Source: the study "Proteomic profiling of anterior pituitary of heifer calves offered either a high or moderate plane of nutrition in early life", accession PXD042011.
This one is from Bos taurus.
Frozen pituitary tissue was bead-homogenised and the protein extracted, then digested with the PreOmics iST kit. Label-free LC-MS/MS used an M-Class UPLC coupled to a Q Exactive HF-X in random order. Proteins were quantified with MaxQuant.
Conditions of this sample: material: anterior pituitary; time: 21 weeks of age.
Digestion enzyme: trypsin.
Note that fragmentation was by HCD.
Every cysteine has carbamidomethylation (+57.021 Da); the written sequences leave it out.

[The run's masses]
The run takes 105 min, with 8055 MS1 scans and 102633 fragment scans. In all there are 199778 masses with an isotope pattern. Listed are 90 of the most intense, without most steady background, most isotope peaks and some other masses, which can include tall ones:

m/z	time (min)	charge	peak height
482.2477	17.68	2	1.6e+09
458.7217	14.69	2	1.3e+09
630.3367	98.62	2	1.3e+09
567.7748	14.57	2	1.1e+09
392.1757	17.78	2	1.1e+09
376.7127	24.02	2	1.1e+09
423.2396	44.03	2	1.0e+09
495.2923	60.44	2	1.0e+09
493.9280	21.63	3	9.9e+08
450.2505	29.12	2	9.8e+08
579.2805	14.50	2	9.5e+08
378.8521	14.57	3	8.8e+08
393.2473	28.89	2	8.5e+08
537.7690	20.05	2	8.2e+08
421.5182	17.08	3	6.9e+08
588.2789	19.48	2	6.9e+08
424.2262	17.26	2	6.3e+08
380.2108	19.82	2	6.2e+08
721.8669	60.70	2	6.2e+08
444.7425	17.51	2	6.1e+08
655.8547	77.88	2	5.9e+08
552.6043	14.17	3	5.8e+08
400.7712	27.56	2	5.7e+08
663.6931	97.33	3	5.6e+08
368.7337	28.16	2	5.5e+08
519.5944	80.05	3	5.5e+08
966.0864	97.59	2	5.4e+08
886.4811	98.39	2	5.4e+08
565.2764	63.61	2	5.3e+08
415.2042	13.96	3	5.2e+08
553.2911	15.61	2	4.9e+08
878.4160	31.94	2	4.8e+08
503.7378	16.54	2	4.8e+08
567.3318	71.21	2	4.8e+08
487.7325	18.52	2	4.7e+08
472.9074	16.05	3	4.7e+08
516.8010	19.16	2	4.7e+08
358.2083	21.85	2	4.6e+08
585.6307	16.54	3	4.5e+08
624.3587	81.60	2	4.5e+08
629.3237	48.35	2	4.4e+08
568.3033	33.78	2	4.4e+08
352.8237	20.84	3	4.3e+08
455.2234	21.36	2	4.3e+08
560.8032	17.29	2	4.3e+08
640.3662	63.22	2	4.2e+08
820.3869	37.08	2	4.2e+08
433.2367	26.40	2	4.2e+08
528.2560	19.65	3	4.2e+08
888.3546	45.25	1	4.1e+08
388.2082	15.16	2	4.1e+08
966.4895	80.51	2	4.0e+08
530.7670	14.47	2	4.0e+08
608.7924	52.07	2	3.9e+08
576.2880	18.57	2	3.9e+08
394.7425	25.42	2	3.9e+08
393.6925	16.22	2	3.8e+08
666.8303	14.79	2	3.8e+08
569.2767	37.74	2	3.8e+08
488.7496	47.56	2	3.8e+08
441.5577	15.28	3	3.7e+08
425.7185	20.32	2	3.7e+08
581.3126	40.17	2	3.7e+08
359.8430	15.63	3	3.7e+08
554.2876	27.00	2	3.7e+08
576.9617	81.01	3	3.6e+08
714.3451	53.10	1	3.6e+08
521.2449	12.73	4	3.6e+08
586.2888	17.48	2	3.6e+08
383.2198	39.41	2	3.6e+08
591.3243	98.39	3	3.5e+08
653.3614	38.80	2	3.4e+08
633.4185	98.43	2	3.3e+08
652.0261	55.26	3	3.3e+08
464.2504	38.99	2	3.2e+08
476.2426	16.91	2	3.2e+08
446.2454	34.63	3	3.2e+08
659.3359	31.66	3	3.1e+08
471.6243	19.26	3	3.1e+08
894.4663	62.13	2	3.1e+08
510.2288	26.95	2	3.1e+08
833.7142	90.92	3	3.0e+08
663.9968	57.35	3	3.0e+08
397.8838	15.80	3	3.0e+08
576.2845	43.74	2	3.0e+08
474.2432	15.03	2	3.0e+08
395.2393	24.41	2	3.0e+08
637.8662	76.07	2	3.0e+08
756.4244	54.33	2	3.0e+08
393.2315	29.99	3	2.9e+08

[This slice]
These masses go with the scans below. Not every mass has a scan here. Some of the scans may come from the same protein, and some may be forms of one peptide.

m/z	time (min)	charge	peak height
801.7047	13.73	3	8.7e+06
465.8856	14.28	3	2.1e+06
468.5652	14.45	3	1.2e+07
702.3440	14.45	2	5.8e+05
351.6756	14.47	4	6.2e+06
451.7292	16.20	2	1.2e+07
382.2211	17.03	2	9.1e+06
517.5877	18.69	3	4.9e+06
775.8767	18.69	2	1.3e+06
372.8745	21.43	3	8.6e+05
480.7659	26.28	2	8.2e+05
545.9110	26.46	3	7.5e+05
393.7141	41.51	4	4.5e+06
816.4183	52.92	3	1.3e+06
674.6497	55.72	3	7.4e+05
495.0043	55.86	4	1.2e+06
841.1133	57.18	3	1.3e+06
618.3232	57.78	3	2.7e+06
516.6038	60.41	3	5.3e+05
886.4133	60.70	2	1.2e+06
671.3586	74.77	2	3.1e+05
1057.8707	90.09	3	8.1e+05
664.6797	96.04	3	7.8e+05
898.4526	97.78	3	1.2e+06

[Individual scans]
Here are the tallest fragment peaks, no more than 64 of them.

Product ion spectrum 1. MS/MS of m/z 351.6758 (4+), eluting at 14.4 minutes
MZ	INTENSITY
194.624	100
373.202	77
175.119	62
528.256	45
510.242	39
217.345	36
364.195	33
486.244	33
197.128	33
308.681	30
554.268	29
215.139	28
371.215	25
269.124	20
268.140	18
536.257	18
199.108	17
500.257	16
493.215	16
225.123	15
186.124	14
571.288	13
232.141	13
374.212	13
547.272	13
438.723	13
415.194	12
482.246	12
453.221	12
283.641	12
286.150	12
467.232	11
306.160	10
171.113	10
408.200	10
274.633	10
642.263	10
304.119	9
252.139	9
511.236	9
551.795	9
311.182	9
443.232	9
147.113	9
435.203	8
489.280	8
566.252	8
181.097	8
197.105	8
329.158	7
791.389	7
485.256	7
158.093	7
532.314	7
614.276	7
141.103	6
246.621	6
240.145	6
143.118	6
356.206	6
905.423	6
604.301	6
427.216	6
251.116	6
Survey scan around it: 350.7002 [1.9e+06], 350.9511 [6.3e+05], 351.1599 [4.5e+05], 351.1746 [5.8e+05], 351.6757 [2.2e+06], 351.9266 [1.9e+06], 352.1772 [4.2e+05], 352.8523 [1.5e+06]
Ions assigned: 194.624: y3 2+, 373.202: y6 2+, 175.119: y1, 528.256: b5, 510.242: b5-H2O, 364.195: y6-H2O 2+, 486.244: y4-NH3, 308.681: y5 2+, 371.215: y3-NH3, 269.124: b2-NH3, 268.140: b2-H2O, 500.257: a5, 438.723: y7 2+, 453.221: b4-H2O, 286.150: b2, 467.232: y8 2+, 642.263: b6-NH3, 252.139: y4 2+, 329.158: internal DGR, 485.256: y4-H2O, 158.093: y1-NH3
Ranked matches: {"ERANGMELDGRR": "99%"}
From: Transformer-2 protein homolog beta (TRA2B, Q3ZBT6)

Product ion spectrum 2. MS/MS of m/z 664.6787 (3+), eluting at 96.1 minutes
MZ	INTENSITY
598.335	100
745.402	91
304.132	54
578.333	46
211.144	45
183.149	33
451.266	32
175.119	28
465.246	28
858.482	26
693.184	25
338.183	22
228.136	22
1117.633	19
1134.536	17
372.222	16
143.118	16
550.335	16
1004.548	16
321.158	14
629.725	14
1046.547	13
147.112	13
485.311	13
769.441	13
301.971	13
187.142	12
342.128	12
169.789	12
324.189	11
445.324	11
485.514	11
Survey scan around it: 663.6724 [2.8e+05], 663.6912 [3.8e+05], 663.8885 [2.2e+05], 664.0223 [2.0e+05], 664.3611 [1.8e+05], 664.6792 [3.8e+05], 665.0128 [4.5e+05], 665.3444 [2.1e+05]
Ions assigned: 598.335: y4, 745.402: y5, 578.333: b5, 211.144: internal IP, 183.149: internal IP-CO, 451.266: y3, 175.119: y1, 465.246: b4, 858.482: y6, 338.183: y2, 228.136: internal NL, 1134.536: b10, 550.335: a5, 321.158: y2-NH3, 342.128: internal PED
Ranked matches: {"VDIHIPEDTNLFFLYR": "99%"}
From: Hexosyltransferase (B3GALNT1, Q0VCK6)

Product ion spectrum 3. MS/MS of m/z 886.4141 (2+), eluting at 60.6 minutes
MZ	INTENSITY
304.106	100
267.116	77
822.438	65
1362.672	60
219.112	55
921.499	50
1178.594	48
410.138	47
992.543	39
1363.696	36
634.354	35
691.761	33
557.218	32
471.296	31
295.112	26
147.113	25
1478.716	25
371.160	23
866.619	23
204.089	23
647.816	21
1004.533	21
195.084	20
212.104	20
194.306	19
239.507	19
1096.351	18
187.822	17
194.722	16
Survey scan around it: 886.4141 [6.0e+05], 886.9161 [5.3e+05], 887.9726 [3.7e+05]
Ions assigned: 267.116: a2, 822.438: y7, 1362.672: y13, 921.499: y8, 1178.594: y11, 410.138: b3, 992.543: y9, 295.112: b2, 147.113: y1
Ranked matches: {"YMDPSGEAVGETLQFK": "90%"}
From: SURP and G-patch domain containing 2 (SUGP2, A0AAA9T8H1)

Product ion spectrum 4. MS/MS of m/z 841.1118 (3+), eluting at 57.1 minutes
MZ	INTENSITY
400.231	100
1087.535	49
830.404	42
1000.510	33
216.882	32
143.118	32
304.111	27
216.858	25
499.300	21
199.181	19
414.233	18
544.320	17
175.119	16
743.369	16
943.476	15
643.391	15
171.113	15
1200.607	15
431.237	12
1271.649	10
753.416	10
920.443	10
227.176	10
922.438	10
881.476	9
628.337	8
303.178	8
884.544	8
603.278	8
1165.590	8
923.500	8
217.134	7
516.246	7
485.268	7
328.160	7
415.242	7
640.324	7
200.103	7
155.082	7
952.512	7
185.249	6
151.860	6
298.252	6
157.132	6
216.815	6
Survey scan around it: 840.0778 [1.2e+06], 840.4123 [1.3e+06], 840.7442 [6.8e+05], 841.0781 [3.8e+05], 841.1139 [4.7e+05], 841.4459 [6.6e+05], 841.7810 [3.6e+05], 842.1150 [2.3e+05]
Ions assigned: 400.231: y3, 1087.535: y10, 830.404: y7, 1000.510: y9, 143.118: a2, 499.300: y4, 414.233: internal PSTK, 175.119: y1, 743.369: y6, 943.476: y8, 171.113: b2, 1200.607: y11, 1271.649: y12, 881.476: b18-NH3 2+, 628.337: y5, 303.178: y2, 1165.590: b23-NH3 2+, 328.160: internal QAQ, 200.103: internal QA
Ranked matches: {"AVPSTKPEIQAQALSGLSDEVPQR": "99%"}
From: SURP and G-patch domain containing 2 (SUGP2, A0AAA9T8H1)

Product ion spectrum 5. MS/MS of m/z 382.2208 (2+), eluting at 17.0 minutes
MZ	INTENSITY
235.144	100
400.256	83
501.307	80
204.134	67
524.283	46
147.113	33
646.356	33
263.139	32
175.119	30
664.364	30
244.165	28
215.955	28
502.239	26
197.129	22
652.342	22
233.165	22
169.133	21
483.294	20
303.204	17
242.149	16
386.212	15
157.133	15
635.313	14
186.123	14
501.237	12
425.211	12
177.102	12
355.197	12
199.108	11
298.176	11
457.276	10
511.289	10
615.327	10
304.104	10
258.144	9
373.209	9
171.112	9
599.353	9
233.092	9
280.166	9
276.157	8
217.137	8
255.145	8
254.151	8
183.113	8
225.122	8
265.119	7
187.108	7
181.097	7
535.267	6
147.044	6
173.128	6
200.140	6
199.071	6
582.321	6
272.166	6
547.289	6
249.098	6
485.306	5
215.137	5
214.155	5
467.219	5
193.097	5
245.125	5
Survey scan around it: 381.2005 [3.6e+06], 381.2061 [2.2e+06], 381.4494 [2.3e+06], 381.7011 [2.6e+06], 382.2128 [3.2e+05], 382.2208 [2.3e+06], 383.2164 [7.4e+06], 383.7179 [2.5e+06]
Ions assigned: 235.144: a2, 400.256: y4, 501.307: y5, 204.134: y2, 147.113: y1, 646.356: y6-H2O, 263.139: b2, 664.364: y6, 197.129: internal PV, 169.133: internal PV-CO, 483.294: y5-H2O, 303.204: y3, 242.149: y5-H2O 2+, 186.123: y2-H2O, 355.197: internal TPVG, 199.108: internal TP, 298.176: internal TPV, 171.112: internal TP-CO, 280.166: internal TPV-H2O, 254.151: internal PVG, 265.119: internal YT, 187.108: y2-NH3, 181.097: internal TP-H2O, 245.125: b2-H2O
Ranked matches: {"VYTPVGK": "99%"}
From: Aminopeptidase (NPEPPS, E1BP91)

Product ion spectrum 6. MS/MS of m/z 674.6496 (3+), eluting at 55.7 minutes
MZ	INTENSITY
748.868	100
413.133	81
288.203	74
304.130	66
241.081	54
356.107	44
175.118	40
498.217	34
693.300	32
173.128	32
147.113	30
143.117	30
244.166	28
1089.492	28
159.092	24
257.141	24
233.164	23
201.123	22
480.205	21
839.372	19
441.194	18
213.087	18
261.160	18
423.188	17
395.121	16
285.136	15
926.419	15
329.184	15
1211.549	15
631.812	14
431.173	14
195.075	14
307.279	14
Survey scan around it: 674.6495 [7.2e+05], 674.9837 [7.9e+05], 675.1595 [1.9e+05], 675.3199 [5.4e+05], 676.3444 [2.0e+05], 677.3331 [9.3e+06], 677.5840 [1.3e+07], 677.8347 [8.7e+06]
Ions assigned: no ion series assigned
Ranked matches: no reliable match

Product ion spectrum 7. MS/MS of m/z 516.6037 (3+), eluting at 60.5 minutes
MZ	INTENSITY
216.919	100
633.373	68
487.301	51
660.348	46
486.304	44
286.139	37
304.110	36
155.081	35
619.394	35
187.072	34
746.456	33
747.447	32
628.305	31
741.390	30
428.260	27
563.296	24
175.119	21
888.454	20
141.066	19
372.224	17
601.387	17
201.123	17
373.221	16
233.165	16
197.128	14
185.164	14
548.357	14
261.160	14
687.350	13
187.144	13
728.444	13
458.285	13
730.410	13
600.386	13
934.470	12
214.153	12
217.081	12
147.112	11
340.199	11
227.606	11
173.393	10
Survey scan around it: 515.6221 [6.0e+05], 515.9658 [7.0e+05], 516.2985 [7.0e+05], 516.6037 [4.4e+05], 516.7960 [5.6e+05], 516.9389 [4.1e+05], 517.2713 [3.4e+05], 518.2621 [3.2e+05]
Ions assigned: 660.348: y6, 286.139: internal GDI, 187.072: b2, 628.305: b6, 741.390: b7, 563.296: y5, 175.119: y1, 888.454: b8, 687.350: b13 2+
Ranked matches: {"EGLRGDIFPGPSFR": "90%"}
From: SURP and G-patch domain containing 2 (SUGP2, A0AAA9T8H1)

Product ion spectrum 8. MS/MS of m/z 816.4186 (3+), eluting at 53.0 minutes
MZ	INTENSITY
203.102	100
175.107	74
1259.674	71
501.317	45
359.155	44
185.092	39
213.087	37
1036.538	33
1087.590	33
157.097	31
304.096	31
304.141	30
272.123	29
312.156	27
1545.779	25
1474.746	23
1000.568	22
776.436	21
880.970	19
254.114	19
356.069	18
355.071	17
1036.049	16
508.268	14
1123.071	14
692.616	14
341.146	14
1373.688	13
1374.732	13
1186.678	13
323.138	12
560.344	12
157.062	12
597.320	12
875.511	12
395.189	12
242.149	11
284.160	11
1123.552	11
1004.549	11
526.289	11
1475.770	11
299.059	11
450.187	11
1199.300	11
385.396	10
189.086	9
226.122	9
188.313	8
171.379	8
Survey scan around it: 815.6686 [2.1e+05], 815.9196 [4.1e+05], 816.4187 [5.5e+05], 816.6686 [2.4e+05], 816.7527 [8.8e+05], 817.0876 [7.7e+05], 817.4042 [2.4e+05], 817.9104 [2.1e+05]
Ions assigned: 203.102: b2, 175.107: a2, 1259.674: y11, 501.317: y4, 359.155: b4-H2O, 185.092: b2-H2O, 213.087: internal PD, 1087.590: y9-H2O, 272.123: b3-H2O, 312.156: internal PDV, 1545.779: y14, 1474.746: y13, 776.436: y6, 1036.049: y19 2+, 1123.071: y21 2+, 597.320: internal PDVTLA, 875.511: y7, 1004.549: y8, 526.289: internal PDVTL, 189.086: internal TS
Ranked matches: {"TTSSPDVTLATNPGTEVQFPTRK": "90%"}
From: SURP and G-patch domain containing 2 (SUGP2, A0AAA9T8H1)

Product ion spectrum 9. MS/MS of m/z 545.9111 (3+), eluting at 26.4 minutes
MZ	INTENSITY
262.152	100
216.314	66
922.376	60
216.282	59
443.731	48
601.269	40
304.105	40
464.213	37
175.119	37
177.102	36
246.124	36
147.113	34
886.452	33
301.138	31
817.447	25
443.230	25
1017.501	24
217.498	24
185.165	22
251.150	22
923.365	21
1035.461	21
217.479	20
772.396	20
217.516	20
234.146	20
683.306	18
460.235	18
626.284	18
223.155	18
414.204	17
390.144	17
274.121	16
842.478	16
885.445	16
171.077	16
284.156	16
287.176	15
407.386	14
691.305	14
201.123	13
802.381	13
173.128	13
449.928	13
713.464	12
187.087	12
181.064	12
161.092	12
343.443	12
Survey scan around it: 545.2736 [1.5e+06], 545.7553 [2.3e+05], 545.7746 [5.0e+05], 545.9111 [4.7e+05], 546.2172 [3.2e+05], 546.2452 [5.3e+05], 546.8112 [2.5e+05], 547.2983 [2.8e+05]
Ions assigned: 262.152: y2, 922.376: b8, 601.269: y5, 464.213: y4, 175.119: y1, 301.138: y5 2+, 1035.461: b9, 414.204: b4
Ranked matches: {"ARADMFDDIHSDSR": "90%"}
From: SURP and G-patch domain containing 2 (SUGP2, A0AAA9T8H1)

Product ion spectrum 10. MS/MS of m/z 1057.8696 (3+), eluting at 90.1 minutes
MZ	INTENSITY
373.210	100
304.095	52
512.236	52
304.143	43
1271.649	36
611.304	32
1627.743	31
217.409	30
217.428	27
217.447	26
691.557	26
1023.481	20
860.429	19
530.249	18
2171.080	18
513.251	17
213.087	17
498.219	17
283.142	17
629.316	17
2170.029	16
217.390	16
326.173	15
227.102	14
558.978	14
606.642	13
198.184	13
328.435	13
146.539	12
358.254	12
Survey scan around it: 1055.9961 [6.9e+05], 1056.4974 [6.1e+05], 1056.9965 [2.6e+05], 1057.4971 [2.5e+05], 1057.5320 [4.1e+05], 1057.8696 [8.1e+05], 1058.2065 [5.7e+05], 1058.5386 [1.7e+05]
Ions assigned: 373.210: y3, 512.236: y9 2+, 1271.649: y23 2+, 611.304: b6-H2O, 1023.481: y9, 860.429: y8, 530.249: b5, 213.087: b2-H2O, 283.142: internal PNA, 629.316: b6, 326.173: b3-H2O, 227.102: internal PE
Ranked matches: {"ETIDAVPNAIPGRTDIELEIYGMEGIPEK picked at isotope +1": "60%"}
From: Zinc finger protein 207 (ZNF207, F1MVH9), if the peptide is right

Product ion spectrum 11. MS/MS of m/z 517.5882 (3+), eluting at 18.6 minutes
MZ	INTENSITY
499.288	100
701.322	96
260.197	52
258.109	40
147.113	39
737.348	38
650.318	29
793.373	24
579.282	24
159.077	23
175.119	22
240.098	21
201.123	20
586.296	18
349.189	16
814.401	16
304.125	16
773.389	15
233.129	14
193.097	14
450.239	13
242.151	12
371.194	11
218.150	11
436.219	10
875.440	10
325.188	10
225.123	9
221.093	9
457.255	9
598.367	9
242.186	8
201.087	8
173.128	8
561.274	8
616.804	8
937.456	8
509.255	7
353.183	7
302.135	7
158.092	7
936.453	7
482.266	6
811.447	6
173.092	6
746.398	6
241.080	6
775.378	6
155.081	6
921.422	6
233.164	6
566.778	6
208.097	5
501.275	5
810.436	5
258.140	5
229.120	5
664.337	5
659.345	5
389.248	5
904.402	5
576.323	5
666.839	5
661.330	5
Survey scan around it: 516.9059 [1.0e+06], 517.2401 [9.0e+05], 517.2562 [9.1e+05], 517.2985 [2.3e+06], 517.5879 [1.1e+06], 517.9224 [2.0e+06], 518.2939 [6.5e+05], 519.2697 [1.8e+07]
Ions assigned: 701.322: b6, 147.113: y1, 737.348: y7, 650.318: y6, 579.282: y5, 201.123: y2-NH3, 586.296: b5, 349.189: y3, 814.401: b7, 450.239: y4, 218.150: y2, 457.255: b4, 561.274: y5-H2O, 302.135: internal AET
Ranked matches: {"VRNSEDLSAETMAK": "99%"}
From: Protein phosphatase methylesterase 1 (PPME1, Q58DN4)

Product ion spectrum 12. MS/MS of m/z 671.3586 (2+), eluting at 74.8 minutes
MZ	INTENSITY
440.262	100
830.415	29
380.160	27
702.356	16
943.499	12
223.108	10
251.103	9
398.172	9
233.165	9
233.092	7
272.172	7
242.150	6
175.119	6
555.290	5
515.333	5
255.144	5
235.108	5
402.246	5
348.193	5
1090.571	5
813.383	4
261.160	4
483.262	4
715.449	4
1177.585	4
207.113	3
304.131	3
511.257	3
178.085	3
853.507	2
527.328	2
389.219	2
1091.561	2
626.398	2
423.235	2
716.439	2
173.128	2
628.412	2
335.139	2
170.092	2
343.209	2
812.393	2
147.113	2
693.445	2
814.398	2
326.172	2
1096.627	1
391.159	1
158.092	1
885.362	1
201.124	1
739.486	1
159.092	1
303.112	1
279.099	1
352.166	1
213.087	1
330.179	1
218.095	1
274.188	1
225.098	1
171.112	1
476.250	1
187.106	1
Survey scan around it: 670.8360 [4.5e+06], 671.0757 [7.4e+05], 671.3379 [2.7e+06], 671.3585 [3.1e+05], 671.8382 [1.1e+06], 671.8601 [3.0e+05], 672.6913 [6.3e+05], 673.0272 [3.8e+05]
Ions assigned: 175.119: y1, 527.328: y5, 626.398: y6, 1096.627: y10, 158.092: y1-NH3, 739.486: y7, 159.092: immonium W, 303.112: b3, 218.095: a2, 274.188: y2
Ranked matches: {"NMGWNLVGPVVR": "90%"}
From: Glomulin, FKBP associated protein (GLMN, E1BA27)

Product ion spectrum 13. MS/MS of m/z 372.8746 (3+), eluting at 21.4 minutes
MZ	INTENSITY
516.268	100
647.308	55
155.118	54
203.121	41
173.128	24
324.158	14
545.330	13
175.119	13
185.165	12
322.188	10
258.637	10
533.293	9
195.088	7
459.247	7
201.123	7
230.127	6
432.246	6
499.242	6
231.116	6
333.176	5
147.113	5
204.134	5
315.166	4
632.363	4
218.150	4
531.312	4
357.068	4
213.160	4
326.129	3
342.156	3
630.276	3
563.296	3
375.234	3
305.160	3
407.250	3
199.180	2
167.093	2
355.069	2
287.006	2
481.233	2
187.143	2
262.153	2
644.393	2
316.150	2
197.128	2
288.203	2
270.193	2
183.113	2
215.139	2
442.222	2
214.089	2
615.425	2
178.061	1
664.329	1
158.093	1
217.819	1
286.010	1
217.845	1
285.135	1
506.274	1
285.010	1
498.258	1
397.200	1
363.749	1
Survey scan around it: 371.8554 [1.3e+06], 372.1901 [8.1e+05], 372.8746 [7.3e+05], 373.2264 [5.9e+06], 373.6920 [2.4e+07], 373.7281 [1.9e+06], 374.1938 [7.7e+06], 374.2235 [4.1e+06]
Ions assigned: 175.119: y1, 563.296: y5, 375.234: y3, 407.250: b3, 262.153: y2, 270.193: b2, 158.093: y1-NH3, 506.274: y4
Ranked matches: {"IRHFGMLSR": "90%"}
From: Hsp90 co-chaperone Cdc37-like 1 (CDC37L1, A6H754)

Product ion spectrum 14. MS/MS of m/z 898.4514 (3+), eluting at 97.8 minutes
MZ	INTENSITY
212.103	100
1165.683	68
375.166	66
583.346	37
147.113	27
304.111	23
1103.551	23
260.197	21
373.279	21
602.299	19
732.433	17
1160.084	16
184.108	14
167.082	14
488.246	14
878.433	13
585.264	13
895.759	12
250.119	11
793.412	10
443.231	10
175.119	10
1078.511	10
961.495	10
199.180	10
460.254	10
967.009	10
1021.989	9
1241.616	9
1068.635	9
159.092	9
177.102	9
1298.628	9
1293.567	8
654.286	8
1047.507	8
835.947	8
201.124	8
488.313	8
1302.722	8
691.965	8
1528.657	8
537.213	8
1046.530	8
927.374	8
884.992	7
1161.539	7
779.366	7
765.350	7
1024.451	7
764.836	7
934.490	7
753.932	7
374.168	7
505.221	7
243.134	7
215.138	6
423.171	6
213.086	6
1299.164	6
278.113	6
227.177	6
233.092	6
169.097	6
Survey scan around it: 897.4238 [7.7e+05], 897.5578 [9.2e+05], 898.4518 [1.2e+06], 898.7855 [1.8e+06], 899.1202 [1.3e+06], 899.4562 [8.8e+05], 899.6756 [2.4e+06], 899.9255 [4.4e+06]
Ions assigned: 212.103: b2, 1165.683: y10, 375.166: b3, 583.346: y10 2+, 147.113: y1, 1103.551: y18 2+, 260.197: y2, 373.279: y3, 602.299: b5, 1160.084: y19 2+, 184.108: a2, 488.246: b4, 585.264: b5-NH3, 250.119: internal NY-CO, 199.180: internal LL-CO, 460.254: a4, 1241.616: y20 2+, 1068.635: y9, 1298.628: y21 2+, 488.313: y4, 1302.722: y11, 1528.657: b12, 537.213: internal NCYV, 1046.530: y17 2+, 884.992: y15 2+, 1024.451: b8, 764.836: b12 2+, 753.932: y13 2+, 505.221: internal YGFH, 243.134: internal IE, 215.138: internal IE-CO, 423.171: internal CYV, 278.113: internal NY, 227.177: internal LL
Ranked matches: {"PNYLNCYVYGFHPPQIEIDLLK": "99%"}
From: Beta-2-microglobulin (B2M, P01888)

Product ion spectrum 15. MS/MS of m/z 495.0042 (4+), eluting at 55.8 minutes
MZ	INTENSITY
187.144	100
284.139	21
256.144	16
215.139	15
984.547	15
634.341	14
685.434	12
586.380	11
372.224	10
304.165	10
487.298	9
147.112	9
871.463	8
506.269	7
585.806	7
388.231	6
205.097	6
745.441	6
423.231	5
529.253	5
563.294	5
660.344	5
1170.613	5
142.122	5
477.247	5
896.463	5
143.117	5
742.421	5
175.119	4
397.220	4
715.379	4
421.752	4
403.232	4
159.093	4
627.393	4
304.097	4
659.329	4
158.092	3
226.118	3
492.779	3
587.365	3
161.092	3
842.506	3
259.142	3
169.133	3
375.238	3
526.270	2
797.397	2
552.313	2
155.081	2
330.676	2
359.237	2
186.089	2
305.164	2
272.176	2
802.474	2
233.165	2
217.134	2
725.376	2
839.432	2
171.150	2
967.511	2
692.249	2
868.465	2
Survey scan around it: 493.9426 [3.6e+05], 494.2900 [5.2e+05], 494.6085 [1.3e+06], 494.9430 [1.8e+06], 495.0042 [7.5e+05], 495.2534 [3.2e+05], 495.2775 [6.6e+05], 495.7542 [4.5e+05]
Against scan 7, the neutral mass is about 429.20 Da heavier. Recurring here: that scan's y1, y5 and y6.
Ions assigned: 506.269: y4, 529.253: b10 2+, 563.294: y5, 660.344: y6, 175.119: y1, 659.329: b12 2+, 158.092: y1-NH3, 330.676: y6 2+, 305.164: y2-NH3
Ranked matches: {"DTGREGLRGDIFPGPSFR": "90%"}
From: SURP and G-patch domain containing 2 (SUGP2, A0AAA9T8H1)
Likely interfering peptide: TIPWLEDRVPQK (3+, m/z 494.61): 147.112: y1, 215.139: b2, 372.224: y3, 627.393: y5, 742.421: y6, 871.463: y7, 984.547: y8

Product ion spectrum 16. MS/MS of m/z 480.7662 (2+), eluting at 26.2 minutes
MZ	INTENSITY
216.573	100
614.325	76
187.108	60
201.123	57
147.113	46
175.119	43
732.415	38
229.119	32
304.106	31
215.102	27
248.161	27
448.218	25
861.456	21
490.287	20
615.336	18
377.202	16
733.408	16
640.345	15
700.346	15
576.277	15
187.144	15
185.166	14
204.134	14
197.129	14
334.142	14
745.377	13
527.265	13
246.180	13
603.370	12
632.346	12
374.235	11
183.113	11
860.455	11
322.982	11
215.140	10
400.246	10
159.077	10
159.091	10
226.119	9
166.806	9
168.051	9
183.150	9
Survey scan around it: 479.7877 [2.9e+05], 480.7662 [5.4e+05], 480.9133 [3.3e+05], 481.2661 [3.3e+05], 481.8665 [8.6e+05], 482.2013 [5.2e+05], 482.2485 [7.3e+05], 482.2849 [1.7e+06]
Ions assigned: 201.123: a2, 147.113: y1, 732.415: y6, 229.119: b2, 248.161: y2, 861.456: y7, 490.287: y4, 377.202: y3, 603.370: y5
Ranked matches: {"VEELIETK": "99%"}
From: Glomulin, FKBP associated protein (GLMN, E1BA27)

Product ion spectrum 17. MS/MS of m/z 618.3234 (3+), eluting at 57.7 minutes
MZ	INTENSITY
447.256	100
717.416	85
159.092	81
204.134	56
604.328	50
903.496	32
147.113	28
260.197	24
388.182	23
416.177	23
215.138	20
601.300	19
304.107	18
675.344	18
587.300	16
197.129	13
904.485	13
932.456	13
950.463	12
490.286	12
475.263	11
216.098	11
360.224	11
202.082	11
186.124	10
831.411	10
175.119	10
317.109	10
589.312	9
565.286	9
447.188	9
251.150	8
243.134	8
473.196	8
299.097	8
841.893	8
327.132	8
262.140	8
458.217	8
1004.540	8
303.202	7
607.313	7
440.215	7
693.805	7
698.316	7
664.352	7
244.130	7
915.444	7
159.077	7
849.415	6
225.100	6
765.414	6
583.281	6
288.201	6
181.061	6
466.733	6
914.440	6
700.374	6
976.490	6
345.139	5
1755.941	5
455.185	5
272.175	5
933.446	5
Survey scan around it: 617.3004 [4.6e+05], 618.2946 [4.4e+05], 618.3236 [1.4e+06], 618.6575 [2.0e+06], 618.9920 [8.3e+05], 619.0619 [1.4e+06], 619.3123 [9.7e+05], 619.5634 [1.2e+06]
Ions assigned: 717.416: y6, 159.092: immonium W, 604.328: y5, 903.496: y7, 147.113: y1, 260.197: y2, 215.138: a2, 587.300: y5-NH3, 932.456: b8-H2O, 950.463: b8, 490.286: y4, 475.263: b4-H2O, 216.098: internal NT, 831.411: b7-H2O, 589.312: b5-H2O, 251.150: internal LH, 243.134: b2, 327.132: internal NTE-H2O, 1004.540: y8, 607.313: b5, 849.415: b7, 466.733: b8-H2O 2+, 345.139: internal NTE, 933.446: b8-NH3
Ranked matches: {"ELLHNQNTWLNTELK": "99%"}
From: Nucleoprotein TPR (TPR, A0AAA9T4R9)

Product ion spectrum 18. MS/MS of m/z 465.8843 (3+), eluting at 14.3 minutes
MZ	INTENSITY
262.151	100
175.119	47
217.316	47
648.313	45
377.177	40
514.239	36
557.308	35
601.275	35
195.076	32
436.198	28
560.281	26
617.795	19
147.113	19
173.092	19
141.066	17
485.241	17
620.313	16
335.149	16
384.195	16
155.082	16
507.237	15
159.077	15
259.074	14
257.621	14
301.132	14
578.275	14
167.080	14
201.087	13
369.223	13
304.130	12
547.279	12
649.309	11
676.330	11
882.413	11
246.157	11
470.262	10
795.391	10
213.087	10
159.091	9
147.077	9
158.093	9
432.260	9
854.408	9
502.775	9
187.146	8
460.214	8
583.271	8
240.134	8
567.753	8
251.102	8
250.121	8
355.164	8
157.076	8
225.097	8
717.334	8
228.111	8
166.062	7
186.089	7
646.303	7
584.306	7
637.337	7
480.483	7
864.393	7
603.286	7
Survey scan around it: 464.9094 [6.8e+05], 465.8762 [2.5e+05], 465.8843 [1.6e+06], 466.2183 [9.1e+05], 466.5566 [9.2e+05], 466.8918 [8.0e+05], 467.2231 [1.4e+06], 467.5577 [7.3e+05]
Ions assigned: 262.151: y2, 175.119: y1, 648.313: b5, 377.177: y3, 514.239: y4, 601.275: y5, 620.313: a5, 257.621: y4 2+, 301.132: y5 2+, 882.413: b7, 795.391: b6, 158.093: y1-NH3, 460.214: prec-NH3 3+, 567.753: b9 2+, 864.393: b7-H2O
Ranked matches: {"FTRNEFSHDSR": "99%"}
From: Ras-related protein Rab-25 (RAB25, Q58DW6)

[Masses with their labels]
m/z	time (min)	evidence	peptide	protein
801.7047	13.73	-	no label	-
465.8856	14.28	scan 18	FTRNEFSHDSR	RAB25
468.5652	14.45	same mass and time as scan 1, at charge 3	ERANGMELDGRR	TRA2B
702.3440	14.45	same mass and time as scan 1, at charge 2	ERANGMELDGRR	TRA2B
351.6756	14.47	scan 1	ERANGMELDGRR	TRA2B
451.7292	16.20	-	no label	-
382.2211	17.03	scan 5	VYTPVGK	NPEPPS
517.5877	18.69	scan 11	VRNSEDLSAETMAK	PPME1
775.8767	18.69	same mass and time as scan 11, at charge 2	VRNSEDLSAETMAK	PPME1
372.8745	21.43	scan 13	IRHFGMLSR	CDC37L1
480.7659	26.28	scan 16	VEELIETK	GLMN
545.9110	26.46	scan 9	ARADMFDDIHSDSR	SUGP2
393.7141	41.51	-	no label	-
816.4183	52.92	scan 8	TTSSPDVTLATNPGTEVQFPTRK	SUGP2
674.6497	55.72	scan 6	no label	-
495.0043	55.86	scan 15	DTGREGLRGDIFPGPSFR	SUGP2
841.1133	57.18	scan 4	AVPSTKPEIQAQALSGLSDEVPQR	SUGP2
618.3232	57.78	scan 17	ELLHNQNTWLNTELK	TPR
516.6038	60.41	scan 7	EGLRGDIFPGPSFR	SUGP2
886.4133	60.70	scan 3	YMDPSGEAVGETLQFK	SUGP2
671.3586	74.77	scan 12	NMGWNLVGPVVR	GLMN
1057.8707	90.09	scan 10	ETIDAVPNAIPGRTDIELEIYGMEGIPEK picked at isotope +1 (uncertain)	ZNF207, if the peptide is right
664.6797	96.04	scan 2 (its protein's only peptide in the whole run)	VDIHIPEDTNLFFLYR	B3GALNT1 (rests on one peptide)
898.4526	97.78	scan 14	PNYLNCYVYGFHPPQIEIDLLK	B2M

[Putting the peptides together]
- Scans 3, 4, 7, 8, 9 and 15: 6 peptides of SURP and G-patch domain containing 2 (SUGP2, A0AAA9T8H1). These scans cover residues 44-59, 70-83, 95-112, 295-317 and 578-601 of its 1118 residues.
- Scans 12 and 16: 2 peptides of Glomulin, FKBP associated protein (GLMN, E1BA27). These scans cover residues 60-71 and 575-582 of its 592 residues.